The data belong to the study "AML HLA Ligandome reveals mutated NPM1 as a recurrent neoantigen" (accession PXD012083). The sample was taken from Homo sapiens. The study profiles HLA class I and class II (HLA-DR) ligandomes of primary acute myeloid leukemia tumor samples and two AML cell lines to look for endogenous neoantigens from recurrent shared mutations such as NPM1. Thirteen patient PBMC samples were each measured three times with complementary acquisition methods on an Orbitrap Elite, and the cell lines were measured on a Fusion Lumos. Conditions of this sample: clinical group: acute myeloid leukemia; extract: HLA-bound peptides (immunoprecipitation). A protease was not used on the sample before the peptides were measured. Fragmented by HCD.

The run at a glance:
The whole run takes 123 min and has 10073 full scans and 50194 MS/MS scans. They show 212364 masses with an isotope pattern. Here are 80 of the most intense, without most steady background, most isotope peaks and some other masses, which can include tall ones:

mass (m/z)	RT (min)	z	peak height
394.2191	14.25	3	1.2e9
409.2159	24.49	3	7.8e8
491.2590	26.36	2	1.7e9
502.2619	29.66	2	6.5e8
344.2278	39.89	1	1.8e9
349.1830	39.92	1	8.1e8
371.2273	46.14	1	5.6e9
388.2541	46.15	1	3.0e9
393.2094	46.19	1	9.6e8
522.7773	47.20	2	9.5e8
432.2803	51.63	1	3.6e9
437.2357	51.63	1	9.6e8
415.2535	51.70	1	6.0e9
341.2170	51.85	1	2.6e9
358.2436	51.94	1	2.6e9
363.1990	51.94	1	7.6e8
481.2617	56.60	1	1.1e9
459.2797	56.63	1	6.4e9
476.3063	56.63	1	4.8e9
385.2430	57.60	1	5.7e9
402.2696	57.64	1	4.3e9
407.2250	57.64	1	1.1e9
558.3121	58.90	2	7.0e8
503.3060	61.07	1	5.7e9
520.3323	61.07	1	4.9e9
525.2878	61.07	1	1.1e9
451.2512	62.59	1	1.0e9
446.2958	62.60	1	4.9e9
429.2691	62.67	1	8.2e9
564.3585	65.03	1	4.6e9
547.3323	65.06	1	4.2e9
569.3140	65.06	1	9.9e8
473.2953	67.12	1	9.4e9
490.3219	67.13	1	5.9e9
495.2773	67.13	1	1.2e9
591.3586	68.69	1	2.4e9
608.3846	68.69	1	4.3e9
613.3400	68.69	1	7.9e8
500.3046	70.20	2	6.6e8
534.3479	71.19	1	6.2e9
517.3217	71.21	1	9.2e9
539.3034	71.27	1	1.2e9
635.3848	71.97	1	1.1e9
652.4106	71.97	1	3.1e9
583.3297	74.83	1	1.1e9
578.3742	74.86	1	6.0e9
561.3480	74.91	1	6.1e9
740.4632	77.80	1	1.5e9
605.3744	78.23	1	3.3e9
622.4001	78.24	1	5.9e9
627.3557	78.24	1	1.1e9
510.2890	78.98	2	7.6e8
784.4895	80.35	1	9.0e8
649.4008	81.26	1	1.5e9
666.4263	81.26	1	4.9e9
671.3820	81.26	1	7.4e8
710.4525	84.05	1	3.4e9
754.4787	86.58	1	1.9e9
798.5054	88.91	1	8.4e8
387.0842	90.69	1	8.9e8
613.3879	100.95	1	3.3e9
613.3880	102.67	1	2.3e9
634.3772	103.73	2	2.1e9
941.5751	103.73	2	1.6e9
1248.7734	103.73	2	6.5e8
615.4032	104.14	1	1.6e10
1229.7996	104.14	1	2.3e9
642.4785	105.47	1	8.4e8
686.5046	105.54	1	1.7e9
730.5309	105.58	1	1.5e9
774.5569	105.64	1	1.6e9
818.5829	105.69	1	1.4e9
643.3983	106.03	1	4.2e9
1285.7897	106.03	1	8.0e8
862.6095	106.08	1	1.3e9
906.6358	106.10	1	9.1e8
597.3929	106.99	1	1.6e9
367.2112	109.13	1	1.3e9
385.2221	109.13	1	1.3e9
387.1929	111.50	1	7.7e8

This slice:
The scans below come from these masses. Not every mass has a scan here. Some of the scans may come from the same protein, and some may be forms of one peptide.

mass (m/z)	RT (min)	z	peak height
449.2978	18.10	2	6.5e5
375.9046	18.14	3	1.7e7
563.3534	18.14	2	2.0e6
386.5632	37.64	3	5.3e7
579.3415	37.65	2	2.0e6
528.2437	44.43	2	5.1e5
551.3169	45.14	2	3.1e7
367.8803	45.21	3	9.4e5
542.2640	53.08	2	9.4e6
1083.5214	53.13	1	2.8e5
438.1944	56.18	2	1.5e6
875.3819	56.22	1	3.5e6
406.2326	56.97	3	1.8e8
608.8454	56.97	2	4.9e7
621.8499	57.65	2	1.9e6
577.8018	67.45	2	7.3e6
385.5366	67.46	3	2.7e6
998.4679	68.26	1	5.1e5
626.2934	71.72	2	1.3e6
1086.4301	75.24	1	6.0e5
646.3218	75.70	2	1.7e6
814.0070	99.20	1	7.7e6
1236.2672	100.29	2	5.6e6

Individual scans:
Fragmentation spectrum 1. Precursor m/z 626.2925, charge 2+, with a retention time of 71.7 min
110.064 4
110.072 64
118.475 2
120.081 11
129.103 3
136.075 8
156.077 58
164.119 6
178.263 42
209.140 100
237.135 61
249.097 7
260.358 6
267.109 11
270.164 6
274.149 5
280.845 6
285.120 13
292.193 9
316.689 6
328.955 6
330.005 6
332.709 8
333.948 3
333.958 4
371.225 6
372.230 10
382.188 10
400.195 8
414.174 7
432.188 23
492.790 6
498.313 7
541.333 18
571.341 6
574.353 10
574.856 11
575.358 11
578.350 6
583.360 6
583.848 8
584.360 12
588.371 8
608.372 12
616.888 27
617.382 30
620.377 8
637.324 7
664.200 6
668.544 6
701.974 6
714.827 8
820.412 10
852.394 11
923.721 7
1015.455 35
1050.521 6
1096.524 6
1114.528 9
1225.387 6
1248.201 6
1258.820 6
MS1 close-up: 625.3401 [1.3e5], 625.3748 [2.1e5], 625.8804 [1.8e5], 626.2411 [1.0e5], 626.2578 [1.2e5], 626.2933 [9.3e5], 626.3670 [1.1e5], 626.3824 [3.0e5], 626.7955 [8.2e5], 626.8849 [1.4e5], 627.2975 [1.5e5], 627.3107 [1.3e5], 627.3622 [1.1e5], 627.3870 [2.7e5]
ID: HVYSFSVFEH
Est. probability: 99%
Interpreted peaks: 156.077 (y1) | 285.120 (y2) | 432.188 (y3) | 852.394 (y7) | 1015.455 (y8) | 1114.528 (y9) | 237.135 (b2) | 400.195 (b3) | 820.412 (b7) | 1096.524 (b9) | 267.109 (y2-H2O) | 414.174 (y3-H2O) | 382.188 (b3-H2O) | 209.140 (a2) | 110.072 (Imm-H) | 120.081 (Imm-F) | 136.075 (Imm-Y)

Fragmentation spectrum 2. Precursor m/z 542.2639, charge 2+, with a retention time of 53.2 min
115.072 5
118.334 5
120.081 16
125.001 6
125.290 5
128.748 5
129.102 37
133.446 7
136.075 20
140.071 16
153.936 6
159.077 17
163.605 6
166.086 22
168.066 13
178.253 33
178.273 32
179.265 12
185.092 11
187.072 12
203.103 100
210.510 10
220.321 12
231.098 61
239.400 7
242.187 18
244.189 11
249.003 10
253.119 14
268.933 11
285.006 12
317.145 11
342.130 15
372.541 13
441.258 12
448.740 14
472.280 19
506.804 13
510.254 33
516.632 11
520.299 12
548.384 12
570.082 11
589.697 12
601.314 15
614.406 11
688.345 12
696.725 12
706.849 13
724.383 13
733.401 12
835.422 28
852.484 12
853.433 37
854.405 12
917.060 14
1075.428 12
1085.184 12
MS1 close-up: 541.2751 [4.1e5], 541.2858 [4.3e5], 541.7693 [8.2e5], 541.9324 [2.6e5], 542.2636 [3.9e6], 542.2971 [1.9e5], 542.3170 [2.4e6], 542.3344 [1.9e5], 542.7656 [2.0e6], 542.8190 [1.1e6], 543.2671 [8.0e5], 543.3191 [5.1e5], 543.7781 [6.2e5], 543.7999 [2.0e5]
ID: TEETLKESF
Est. probability: 99%
Interpreted peaks: 166.086 (y1) | 253.119 (y2) | 510.254 (y4) | 724.383 (y6) | 853.433 (y7) | 231.098 (b2) | 835.422 (y7-H2O) | 342.130 (b3-H2O) | 203.103 (a2) | 472.280 (int. ETLK) | 120.081 (Imm-F)

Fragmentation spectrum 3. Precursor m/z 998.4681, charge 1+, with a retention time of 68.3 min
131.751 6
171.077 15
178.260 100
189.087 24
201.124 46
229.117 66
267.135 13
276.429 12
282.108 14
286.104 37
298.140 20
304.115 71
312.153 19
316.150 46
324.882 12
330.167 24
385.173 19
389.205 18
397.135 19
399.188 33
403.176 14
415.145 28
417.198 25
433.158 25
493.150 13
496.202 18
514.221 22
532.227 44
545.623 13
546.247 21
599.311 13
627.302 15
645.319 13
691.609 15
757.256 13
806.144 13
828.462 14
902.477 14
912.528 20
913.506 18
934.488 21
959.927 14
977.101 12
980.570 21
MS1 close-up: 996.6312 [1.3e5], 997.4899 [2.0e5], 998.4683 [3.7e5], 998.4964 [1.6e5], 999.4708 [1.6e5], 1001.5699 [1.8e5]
ID: VETSDLSTF
Est. probability: 99%
Interpreted peaks: 267.135 (y2) | 229.117 (b2) | 330.167 (b3) | 417.198 (b4) | 532.227 (b5) | 645.319 (b6) | 399.188 (b4-H2O) | 514.221 (b5-H2O) | 627.302 (b6-H2O) | 201.124 (a2) | 389.205 (a4) | 286.104 (int. TSD-H2O) | 298.140 (int. SDL-H2O) | 304.115 (int. TSD) | 316.150 (int. SDL) | 433.158 (int. ETSD)

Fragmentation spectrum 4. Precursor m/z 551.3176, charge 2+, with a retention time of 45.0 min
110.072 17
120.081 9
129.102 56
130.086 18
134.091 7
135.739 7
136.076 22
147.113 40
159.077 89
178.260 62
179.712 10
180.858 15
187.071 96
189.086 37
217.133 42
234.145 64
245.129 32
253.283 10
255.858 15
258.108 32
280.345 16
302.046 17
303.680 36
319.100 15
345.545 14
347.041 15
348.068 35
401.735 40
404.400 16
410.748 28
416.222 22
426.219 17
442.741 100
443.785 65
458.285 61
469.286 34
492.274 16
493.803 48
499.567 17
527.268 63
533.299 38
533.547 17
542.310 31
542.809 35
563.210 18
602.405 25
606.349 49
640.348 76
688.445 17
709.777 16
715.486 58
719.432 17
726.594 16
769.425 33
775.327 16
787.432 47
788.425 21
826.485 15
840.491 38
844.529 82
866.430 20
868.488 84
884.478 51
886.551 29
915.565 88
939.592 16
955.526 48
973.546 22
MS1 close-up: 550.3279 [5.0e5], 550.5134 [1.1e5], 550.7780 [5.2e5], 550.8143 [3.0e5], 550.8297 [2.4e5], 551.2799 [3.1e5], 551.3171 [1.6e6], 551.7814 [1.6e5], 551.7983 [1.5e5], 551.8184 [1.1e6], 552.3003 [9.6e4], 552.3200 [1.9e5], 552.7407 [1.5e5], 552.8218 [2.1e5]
ID: DAAEIRLVSK
Est. probability: 99%
Interpreted peaks: 147.113 (y1) | 234.145 (y2) | 602.405 (y5) | 715.486 (y6) | 844.529 (y7) | 915.565 (y8) | 458.285 (y8(2+)) | 493.803 (y9(2+)) | 187.071 (b2) | 258.108 (b3) | 769.425 (b7) | 868.488 (b8) | 955.526 (b9) | 129.102 (y1-H2O) | 130.086 (y1-NH3) | 159.077 (a2) | 840.491 (a8) | 542.310 (prec-H2O(2+)) | 542.809 (prec-NH3(2+))

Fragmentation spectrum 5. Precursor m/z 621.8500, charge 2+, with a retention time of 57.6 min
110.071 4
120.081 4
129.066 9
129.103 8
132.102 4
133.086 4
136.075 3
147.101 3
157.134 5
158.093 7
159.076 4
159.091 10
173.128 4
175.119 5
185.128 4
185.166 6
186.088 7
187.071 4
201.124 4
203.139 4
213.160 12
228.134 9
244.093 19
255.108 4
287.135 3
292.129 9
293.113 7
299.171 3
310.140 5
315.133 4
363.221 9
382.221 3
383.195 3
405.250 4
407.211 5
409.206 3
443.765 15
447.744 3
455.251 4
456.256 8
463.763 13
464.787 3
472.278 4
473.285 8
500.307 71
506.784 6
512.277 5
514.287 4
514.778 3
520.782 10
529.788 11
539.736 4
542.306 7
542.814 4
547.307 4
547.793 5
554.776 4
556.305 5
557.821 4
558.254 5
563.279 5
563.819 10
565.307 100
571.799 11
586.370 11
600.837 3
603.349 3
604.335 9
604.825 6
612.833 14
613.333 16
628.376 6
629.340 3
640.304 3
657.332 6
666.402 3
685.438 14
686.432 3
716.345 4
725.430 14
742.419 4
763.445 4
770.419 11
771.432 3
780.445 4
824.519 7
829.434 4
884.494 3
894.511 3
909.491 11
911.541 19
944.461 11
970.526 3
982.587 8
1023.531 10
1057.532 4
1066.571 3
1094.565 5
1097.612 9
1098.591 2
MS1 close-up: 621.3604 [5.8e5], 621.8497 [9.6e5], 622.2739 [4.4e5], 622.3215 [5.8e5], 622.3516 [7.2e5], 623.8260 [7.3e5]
ID: GADASRVIRNAL
Est. probability: 99%
Interpreted peaks: 132.102 (y1) | 203.139 (y2) | 473.285 (y4) | 586.370 (y5) | 685.438 (y6) | 464.787 (y8(2+)) | 500.307 (y9(2+)) | 557.821 (y10(2+)) | 129.066 (b2) | 244.093 (b3) | 315.133 (b4) | 558.254 (b6) | 657.332 (b7) | 770.419 (b8) | 463.763 (b9(2+)) | 520.782 (b10(2+)) | 556.305 (b11(2+)) | 185.128 (y2-H2O) | 299.171 (y3-H2O) | 456.256 (y4-NH3) | 824.519 (y7-NH3) | 911.541 (y8-NH3) | 982.587 (y9-NH3) | 1097.612 (y10-NH3) | 640.304 (b7-NH3) | 909.491 (b9-NH3) | 455.251 (b9-NH3(2+)) | 1023.531 (b10-NH3) | 512.277 (b10-NH3(2+)) | 1094.565 (b11-NH3) | 547.307 (b11-H2O(2+)) | 547.793 (b11-NH3(2+)) | 287.135 (a4) | 629.340 (a7) | 742.419 (a8) | 613.333 (prec-NH3(2+)) | 158.093 (int. NA-CO) | 159.076 (int. AS) | 185.166 (int. VI-CO) | 186.088 (int. NA) | 187.071 (int. AD) | 213.160 (int. VI)

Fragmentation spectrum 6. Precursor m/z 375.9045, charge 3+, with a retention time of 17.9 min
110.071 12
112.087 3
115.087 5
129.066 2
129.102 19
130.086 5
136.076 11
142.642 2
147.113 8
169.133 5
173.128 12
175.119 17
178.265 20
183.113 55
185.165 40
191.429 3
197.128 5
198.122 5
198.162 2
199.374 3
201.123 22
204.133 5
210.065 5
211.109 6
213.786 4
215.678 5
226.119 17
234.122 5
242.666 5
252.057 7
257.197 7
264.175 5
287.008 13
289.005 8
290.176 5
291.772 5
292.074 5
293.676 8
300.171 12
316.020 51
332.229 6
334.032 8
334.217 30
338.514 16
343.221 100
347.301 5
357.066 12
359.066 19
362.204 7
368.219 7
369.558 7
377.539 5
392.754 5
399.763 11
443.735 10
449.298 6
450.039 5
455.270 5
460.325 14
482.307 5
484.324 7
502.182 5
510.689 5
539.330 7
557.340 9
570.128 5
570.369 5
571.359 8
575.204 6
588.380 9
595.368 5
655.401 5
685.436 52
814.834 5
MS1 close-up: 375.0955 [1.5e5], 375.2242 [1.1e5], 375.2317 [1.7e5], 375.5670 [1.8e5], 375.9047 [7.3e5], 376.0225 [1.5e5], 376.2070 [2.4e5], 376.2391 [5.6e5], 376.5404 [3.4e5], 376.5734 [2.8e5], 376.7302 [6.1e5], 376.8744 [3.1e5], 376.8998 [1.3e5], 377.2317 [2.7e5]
ID: EVVIPQKKGK
Est. probability: 99%
Interpreted peaks: 147.113 (y1) | 204.133 (y2) | 332.229 (y3) | 460.325 (y4) | 588.380 (y5) | 685.436 (y6) | 343.221 (y6(2+)) | 399.763 (y7(2+)) | 449.298 (y8(2+)) | 129.102 (y1-H2O) | 130.086 (y1-NH3) | 571.359 (y5-NH3) | 211.109 (b2-H2O) | 201.123 (a2) | 482.307 (int. PQKK) | 539.330 (int. PQKKG)

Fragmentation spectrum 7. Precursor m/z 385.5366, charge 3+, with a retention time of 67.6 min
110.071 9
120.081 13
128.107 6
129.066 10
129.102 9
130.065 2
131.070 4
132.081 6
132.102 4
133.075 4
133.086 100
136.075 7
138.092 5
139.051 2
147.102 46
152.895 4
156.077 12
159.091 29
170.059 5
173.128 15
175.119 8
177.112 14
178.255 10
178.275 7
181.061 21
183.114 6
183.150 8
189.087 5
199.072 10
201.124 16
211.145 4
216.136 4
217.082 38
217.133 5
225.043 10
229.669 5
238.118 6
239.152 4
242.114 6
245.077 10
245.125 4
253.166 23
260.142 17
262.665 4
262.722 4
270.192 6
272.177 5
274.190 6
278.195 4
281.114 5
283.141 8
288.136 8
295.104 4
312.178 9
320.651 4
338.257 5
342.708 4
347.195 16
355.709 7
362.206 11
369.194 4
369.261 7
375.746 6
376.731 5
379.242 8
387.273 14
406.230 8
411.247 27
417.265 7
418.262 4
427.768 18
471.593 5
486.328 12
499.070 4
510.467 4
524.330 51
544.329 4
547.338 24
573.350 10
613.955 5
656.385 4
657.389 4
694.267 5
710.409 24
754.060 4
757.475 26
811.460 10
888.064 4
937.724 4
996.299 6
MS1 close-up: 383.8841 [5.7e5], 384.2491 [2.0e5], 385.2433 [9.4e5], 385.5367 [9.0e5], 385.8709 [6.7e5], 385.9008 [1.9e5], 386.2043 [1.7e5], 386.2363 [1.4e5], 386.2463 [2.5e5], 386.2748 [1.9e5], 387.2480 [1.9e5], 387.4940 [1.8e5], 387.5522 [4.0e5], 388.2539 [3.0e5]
ID: DEVTWLVRH
Est. probability: 99%
Interpreted peaks: 156.077 (y1) | 312.178 (y2) | 411.247 (y3) | 524.330 (y4) | 262.665 (y4(2+)) | 710.409 (y5) | 355.709 (y5(2+)) | 811.460 (y6) | 406.230 (y6(2+)) | 245.077 (b2) | 347.195 (y5-NH3(2+)) | 217.082 (a2) | 369.261 (int. LVR) | 110.071 (Imm-H) | 159.091 (Imm-W)

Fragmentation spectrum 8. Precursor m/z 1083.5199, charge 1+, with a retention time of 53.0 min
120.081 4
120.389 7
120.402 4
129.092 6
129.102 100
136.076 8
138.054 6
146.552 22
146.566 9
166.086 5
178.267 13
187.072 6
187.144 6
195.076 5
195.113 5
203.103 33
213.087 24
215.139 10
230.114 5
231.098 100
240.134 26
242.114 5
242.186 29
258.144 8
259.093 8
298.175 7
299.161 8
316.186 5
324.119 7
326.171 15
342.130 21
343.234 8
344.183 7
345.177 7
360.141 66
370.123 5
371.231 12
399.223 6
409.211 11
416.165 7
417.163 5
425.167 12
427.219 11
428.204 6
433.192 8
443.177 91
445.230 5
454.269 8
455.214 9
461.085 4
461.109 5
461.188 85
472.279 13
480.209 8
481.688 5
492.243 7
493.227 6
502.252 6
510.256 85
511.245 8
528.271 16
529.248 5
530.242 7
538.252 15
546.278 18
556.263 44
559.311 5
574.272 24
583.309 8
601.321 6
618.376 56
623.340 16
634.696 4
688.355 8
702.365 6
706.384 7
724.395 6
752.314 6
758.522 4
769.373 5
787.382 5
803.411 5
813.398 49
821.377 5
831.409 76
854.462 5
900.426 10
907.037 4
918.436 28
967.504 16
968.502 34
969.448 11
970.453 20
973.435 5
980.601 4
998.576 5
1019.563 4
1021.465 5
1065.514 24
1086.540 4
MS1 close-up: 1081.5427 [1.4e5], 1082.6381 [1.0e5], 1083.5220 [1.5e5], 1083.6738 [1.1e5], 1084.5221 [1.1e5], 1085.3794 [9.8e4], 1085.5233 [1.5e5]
Same neutral mass as scan 2, in a different charge state and at about the same time. The peaks in common include that scan's b2, y1, y4 and y6.
ID: TEETLKESF
Est. probability: 99%
Interpreted peaks: 166.086 (y1) | 510.256 (y4) | 623.340 (y5) | 724.395 (y6) | 231.098 (b2) | 360.141 (b3) | 461.188 (b4) | 574.272 (b5) | 702.365 (b6) | 831.409 (b7) | 918.436 (b8) | 492.243 (y4-H2O) | 493.227 (y4-NH3) | 706.384 (y6-H2O) | 443.177 (b4-H2O) | 556.263 (b5-H2O) | 813.398 (b7-H2O) | 900.426 (b8-H2O) | 203.103 (a2) | 433.192 (a4) | 546.278 (a5) | 803.411 (a7) | 1065.514 (prec-H2O) | 187.144 (int. TL-CO) | 215.139 (int. TL) | 240.134 (int. KE-H2O) | 242.186 (int. LK) | 258.144 (int. KE) | 259.093 (int. EE) | 326.171 (int. ETL-H2O) | 343.234 (int. TLK) | 344.183 (int. ETL) | 345.177 (int. KES) | 371.231 (int. LKE) | 472.279 (int. ETLK) | 120.081 (Imm-F)

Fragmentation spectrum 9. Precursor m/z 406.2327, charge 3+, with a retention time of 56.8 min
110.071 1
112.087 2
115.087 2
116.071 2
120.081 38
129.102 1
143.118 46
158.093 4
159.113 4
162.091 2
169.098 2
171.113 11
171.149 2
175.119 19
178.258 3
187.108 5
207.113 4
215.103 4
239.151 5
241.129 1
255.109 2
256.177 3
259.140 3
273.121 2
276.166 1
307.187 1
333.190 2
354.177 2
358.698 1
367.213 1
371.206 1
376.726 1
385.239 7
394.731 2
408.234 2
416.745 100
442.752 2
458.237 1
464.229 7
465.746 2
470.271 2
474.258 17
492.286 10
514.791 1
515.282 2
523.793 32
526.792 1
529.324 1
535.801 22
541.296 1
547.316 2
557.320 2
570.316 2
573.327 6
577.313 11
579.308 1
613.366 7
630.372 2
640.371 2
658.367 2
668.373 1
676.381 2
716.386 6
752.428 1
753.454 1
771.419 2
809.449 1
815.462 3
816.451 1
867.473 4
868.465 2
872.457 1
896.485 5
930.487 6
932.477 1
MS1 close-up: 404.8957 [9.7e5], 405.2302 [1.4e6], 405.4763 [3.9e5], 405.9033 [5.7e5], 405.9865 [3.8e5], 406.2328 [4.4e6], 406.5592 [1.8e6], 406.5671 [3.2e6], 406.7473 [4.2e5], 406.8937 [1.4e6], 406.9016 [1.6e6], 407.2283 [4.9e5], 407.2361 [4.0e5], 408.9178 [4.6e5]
ID: AVVDVRIGMTR
Est. probability: 99%
Interpreted peaks: 175.119 (y1) | 276.166 (y2) | 464.229 (y4) | 577.313 (y5) | 367.213 (y6(2+)) | 416.745 (y7(2+)) | 474.258 (y8(2+)) | 523.793 (y9(2+)) | 573.327 (y10(2+)) | 171.113 (b2) | 640.371 (b6) | 158.093 (y1-NH3) | 259.140 (y2-NH3) | 716.386 (y6-NH3) | 358.698 (y6-NH3(2+)) | 815.462 (y7-NH3) | 408.234 (y7-NH3(2+)) | 930.487 (y8-NH3) | 465.746 (y8-NH3(2+)) | 514.791 (y9-H2O(2+)) | 515.282 (y9-NH3(2+)) | 143.118 (a2) | 187.108 (int. VD-CO) | 215.103 (int. VD) | 256.177 (int. VR) | 371.206 (int. DVR) | 470.271 (int. VDVR) | 112.087 (Imm-R-NH3)

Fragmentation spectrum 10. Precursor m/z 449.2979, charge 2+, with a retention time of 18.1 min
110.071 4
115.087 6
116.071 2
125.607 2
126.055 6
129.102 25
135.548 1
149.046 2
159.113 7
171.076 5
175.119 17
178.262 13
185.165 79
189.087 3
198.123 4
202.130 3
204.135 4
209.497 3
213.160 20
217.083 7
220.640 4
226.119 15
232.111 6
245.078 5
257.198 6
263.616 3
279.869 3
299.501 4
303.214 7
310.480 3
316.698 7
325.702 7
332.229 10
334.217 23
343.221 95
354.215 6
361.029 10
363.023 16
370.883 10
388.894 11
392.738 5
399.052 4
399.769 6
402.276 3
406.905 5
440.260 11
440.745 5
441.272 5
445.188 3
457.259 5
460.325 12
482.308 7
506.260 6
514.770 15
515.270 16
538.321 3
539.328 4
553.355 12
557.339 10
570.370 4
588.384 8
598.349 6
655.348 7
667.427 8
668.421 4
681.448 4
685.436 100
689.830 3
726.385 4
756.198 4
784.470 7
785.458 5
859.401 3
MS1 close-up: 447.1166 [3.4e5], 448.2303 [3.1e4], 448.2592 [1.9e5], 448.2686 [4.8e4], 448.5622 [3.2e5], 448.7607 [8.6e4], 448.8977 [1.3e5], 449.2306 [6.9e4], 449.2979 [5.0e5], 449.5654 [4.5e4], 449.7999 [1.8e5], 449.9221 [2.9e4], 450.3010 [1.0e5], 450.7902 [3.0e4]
Against scan 6, this peptide measures about 228.11 Da lighter. The peaks in common include that scan's y2, y3, y4, y5, y6, y6(2+) and y7(2+).
ID: VIPQKKGK
Est. probability: 98%
Interpreted peaks: 204.135 (y2) | 332.229 (y3) | 460.325 (y4) | 588.384 (y5) | 685.436 (y6) | 343.221 (y6(2+)) | 399.769 (y7(2+)) | 213.160 (b2) | 129.102 (y1-H2O) | 185.165 (a2) | 198.123 (int. PQ-CO) | 226.119 (int. PQ) | 257.198 (int. KK) | 354.215 (int. PQK) | 482.308 (int. PQKK) | 539.328 (int. PQKKG)

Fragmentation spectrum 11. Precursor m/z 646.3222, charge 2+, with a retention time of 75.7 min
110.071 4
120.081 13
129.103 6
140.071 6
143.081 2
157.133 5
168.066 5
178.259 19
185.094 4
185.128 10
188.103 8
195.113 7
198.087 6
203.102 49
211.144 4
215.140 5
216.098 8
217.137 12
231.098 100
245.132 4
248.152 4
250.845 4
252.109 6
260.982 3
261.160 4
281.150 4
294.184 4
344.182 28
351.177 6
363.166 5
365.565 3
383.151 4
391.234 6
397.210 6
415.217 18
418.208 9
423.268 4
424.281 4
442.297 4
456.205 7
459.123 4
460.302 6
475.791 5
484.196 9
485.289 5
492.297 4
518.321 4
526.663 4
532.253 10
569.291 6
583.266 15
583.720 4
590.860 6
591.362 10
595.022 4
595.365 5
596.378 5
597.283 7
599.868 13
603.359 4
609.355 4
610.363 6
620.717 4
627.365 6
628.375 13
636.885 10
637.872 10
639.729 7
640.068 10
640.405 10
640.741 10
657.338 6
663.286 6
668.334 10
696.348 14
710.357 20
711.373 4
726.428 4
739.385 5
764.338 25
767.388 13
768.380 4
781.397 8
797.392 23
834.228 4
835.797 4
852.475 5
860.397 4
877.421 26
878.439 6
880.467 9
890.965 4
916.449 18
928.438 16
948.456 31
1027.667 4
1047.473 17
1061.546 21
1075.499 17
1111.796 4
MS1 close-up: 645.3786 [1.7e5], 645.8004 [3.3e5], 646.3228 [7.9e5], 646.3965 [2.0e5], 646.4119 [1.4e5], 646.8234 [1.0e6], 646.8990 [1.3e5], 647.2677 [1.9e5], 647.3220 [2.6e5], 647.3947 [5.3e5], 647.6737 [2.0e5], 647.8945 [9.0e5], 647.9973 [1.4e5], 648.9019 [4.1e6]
ID: TELALTMNHVY
Est. probability: 99%
Interpreted peaks: 281.150 (y2) | 418.208 (y3) | 532.253 (y4) | 663.286 (y5) | 764.338 (y6) | 877.421 (y7) | 948.456 (y8) | 1061.546 (y9) | 231.098 (b2) | 344.182 (b3) | 415.217 (b4) | 860.397 (y7-NH3) | 397.210 (b4-H2O) | 203.102 (a2) | 351.177 (int. NHV) | 383.151 (int. MNH) | 484.196 (int. TMNH) | 110.071 (Imm-H)

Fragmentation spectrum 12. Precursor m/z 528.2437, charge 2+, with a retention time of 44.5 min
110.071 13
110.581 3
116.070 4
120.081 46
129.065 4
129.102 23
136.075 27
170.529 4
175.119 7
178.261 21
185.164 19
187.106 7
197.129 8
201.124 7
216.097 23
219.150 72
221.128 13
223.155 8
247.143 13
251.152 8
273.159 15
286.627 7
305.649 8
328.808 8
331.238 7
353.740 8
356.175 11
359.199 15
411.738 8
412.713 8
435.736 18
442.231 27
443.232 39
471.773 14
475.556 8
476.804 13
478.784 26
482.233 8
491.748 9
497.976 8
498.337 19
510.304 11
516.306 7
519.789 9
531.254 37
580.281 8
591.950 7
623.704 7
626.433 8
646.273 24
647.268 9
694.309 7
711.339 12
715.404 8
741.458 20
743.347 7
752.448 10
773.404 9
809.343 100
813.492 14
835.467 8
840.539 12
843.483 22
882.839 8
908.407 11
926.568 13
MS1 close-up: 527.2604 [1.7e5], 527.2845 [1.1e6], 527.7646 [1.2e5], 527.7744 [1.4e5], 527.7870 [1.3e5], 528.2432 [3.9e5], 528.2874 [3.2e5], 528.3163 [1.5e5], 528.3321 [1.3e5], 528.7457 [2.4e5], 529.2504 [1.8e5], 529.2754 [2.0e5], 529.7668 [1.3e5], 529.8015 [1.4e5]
ID: FVYDGDSPR
Est. probability: 99%
Interpreted peaks: 175.119 (y1) | 359.199 (y3) | 531.254 (y5) | 646.273 (y6) | 809.343 (y7) | 908.407 (y8) | 247.143 (b2) | 219.150 (a2) | 120.081 (Imm-F) | 136.075 (Imm-Y)

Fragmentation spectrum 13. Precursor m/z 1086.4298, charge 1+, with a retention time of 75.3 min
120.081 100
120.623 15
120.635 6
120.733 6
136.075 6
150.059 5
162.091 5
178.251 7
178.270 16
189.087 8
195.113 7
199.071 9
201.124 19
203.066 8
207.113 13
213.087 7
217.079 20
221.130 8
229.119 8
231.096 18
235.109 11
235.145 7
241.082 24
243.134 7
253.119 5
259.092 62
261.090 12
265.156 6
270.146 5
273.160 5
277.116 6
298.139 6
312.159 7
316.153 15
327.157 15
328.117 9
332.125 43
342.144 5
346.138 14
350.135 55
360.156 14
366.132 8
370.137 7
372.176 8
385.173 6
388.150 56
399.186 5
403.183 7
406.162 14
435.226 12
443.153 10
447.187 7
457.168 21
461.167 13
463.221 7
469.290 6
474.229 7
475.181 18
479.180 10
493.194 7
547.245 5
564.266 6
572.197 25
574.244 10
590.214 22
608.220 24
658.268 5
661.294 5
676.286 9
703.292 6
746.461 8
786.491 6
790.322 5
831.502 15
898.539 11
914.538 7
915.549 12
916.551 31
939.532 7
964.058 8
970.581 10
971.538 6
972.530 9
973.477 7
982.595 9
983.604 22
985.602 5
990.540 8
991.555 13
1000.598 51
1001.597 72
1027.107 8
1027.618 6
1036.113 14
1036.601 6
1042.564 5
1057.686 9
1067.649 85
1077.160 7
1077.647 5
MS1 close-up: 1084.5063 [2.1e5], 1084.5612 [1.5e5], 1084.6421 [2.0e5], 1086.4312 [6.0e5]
ID: EEFSDISEM
Est. probability: 99%
Interpreted peaks: 150.059 (y1) | 366.132 (y3) | 259.092 (b2) | 406.162 (b3) | 493.194 (b4) | 608.220 (b5) | 261.090 (y2-H2O) | 475.181 (b4-H2O) | 590.214 (b5-H2O) | 703.292 (b6-H2O) | 790.322 (b7-H2O) | 231.096 (a2) | 298.139 (int. SDI-H2O) | 316.153 (int. SDI) | 332.125 (int. FSD-H2O) | 350.135 (int. FSD) | 403.183 (int. SDIS) | 463.221 (int. FSDI) | 479.180 (int. EFSD) | 120.081 (Imm-F)

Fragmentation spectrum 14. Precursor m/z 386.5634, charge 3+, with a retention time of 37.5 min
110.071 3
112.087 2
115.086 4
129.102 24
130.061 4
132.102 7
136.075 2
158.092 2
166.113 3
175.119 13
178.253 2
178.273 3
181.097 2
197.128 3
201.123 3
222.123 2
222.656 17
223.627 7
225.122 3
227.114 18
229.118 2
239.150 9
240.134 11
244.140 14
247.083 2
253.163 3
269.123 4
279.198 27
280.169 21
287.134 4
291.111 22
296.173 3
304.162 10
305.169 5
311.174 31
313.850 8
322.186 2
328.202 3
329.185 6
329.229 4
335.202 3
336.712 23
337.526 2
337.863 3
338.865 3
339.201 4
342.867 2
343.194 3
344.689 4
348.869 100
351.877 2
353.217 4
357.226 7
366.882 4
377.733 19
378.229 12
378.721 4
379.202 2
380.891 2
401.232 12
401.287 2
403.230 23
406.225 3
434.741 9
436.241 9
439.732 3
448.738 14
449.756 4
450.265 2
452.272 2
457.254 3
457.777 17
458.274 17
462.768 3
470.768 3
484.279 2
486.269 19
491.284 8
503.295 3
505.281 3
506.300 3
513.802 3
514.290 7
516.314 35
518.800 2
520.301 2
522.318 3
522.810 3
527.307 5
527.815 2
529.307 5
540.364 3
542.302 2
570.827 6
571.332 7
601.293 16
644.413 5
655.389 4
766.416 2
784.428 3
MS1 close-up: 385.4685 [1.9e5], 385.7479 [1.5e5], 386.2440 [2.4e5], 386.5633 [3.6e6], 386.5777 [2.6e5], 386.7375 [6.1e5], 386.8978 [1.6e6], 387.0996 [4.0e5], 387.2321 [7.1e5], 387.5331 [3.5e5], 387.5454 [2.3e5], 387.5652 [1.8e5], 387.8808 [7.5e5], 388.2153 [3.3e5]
ID: SRIEDRRIL
Est. probability: 99%
Interpreted peaks: 132.102 (y1) | 401.287 (y3) | 279.198 (y4(2+)) | 336.712 (y5(2+)) | 401.232 (y6(2+)) | 457.777 (y7(2+)) | 244.140 (b2) | 357.226 (b3) | 486.269 (b4) | 601.293 (b5) | 379.202 (b6(2+)) | 457.254 (b7(2+)) | 513.802 (b8(2+)) | 540.364 (y4-NH3) | 655.389 (y5-NH3) | 328.202 (y5-NH3(2+)) | 784.428 (y6-NH3) | 527.307 (y8-NH3(2+)) | 227.114 (b2-NH3) | 448.738 (b7-NH3(2+)) | 505.281 (b8-NH3(2+)) | 329.229 (a3) | 458.274 (a4) | 380.891 (prec-NH3(3+)) | 112.087 (Imm-R-NH3)

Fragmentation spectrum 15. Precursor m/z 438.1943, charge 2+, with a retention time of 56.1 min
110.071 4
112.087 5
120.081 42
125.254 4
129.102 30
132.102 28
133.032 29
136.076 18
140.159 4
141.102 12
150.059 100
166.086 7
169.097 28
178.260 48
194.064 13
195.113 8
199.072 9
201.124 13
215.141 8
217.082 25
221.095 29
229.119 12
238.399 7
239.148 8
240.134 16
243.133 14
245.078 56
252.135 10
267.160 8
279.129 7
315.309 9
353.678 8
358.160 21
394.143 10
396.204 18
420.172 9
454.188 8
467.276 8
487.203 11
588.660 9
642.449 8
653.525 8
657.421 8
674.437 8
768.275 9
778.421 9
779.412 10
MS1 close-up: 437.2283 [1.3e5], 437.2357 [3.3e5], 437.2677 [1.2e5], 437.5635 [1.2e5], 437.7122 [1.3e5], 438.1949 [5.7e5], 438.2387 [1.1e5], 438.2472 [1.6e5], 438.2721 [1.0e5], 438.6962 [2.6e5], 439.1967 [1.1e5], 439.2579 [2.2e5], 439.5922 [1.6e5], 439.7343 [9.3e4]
ID: DEIEPAAM
Est. probability: 98%
Interpreted peaks: 150.059 (y1) | 221.095 (y2) | 245.078 (b2) | 358.160 (b3) | 487.203 (b4) | 217.082 (a2) | 240.134 (int. PAA)

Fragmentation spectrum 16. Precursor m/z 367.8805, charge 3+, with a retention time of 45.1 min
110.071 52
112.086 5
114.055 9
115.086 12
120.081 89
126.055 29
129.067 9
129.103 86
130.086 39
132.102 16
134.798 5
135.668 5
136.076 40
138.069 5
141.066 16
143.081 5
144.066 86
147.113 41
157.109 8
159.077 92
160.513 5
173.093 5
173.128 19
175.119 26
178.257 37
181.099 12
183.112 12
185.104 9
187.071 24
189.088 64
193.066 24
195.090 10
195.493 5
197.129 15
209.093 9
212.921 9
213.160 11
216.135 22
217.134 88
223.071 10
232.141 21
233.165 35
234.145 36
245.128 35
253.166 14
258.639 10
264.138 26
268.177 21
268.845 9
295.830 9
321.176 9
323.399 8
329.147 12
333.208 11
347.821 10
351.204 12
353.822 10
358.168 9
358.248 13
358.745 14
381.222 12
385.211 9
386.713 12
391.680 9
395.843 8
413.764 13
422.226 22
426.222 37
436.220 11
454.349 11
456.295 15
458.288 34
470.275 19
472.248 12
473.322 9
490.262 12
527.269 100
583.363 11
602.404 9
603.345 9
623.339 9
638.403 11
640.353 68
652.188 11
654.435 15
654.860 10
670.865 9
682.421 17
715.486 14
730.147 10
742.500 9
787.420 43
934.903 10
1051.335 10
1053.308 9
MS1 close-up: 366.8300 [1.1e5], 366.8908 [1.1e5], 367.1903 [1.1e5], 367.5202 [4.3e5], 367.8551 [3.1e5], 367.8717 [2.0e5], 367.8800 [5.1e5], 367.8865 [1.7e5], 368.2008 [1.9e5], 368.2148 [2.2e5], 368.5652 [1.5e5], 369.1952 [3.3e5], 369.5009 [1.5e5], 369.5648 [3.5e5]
Same neutral mass as scan 4, in a different charge state and at about the same time. Recurring here: that scan's b2, y1, y2, y5, y6 and y8(2+).
ID: DAAEIRLVSK
Est. probability: 99%
Interpreted peaks: 147.113 (y1) | 234.145 (y2) | 333.208 (y3) | 602.404 (y5) | 715.486 (y6) | 358.248 (y6(2+)) | 458.288 (y8(2+)) | 187.071 (b2) | 385.211 (b7(2+)) | 129.103 (y1-H2O) | 130.086 (y1-NH3) | 216.135 (y2-H2O) | 413.764 (y7-H2O(2+)) | 159.077 (a2) | 112.086 (Imm-R-NH3)
Likely co-fragmented peptide: DTPFLTGHGR, 3+, precursor 367.52. Ions: 175.119 (y1) | 232.141 (y2) | 426.222 (y4) | 527.269 (y5) | 640.353 (y6) | 787.420 (y7)

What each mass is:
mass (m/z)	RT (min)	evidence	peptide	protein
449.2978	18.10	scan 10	VIPQKKGK	NCL
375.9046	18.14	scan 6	EVVIPQKKGK	NCL
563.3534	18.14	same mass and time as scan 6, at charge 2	EVVIPQKKGK	NCL
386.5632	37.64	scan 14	SRIEDRRIL	NCKAP1L
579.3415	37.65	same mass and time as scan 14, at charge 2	SRIEDRRIL	NCKAP1L
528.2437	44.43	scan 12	FVYDGDSPR	MEGF8
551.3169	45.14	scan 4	DAAEIRLVSK	NCL
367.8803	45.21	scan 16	DAAEIRLVSK	NCL
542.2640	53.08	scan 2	TEETLKESF	NCL
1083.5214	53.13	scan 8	TEETLKESF	NCL
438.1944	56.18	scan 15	DEIEPAAM	NCL
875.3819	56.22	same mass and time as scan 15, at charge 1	DEIEPAAM	NCL
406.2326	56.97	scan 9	AVVDVRIGMTR	NCL
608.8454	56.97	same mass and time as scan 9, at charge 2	AVVDVRIGMTR	NCL
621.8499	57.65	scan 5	GADASRVIRNAL	NCKAP1L
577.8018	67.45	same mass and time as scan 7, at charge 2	DEVTWLVRH	NCKAP1L
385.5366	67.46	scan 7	DEVTWLVRH	NCKAP1L
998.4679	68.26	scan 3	VETSDLSTF	NCKAP1L
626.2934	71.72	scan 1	HVYSFSVFEH	NCKAP1L
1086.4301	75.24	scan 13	EEFSDISEM	NCKAP1L
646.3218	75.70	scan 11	TELALTMNHVY	NCKAP1L
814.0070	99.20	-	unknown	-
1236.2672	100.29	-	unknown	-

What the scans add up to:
- Scans 1, 3, 5, 7, 11, 13 and 14: 7 peptides of Nck-associated protein 1-like (NCKAP1L, P55160). These scans cover residues 146-154, 378-386, 533-541, 684-701, 759-770 and 829-837 of its 1127 residues.
- Scans 2, 4, 6, 8, 9, 10, 15 and 16: 6 peptides of Nucleolin (NCL, P19338). These scans cover residues 45-54, 168-175, 337-347, 415-424 and 584-592 of its 710 residues.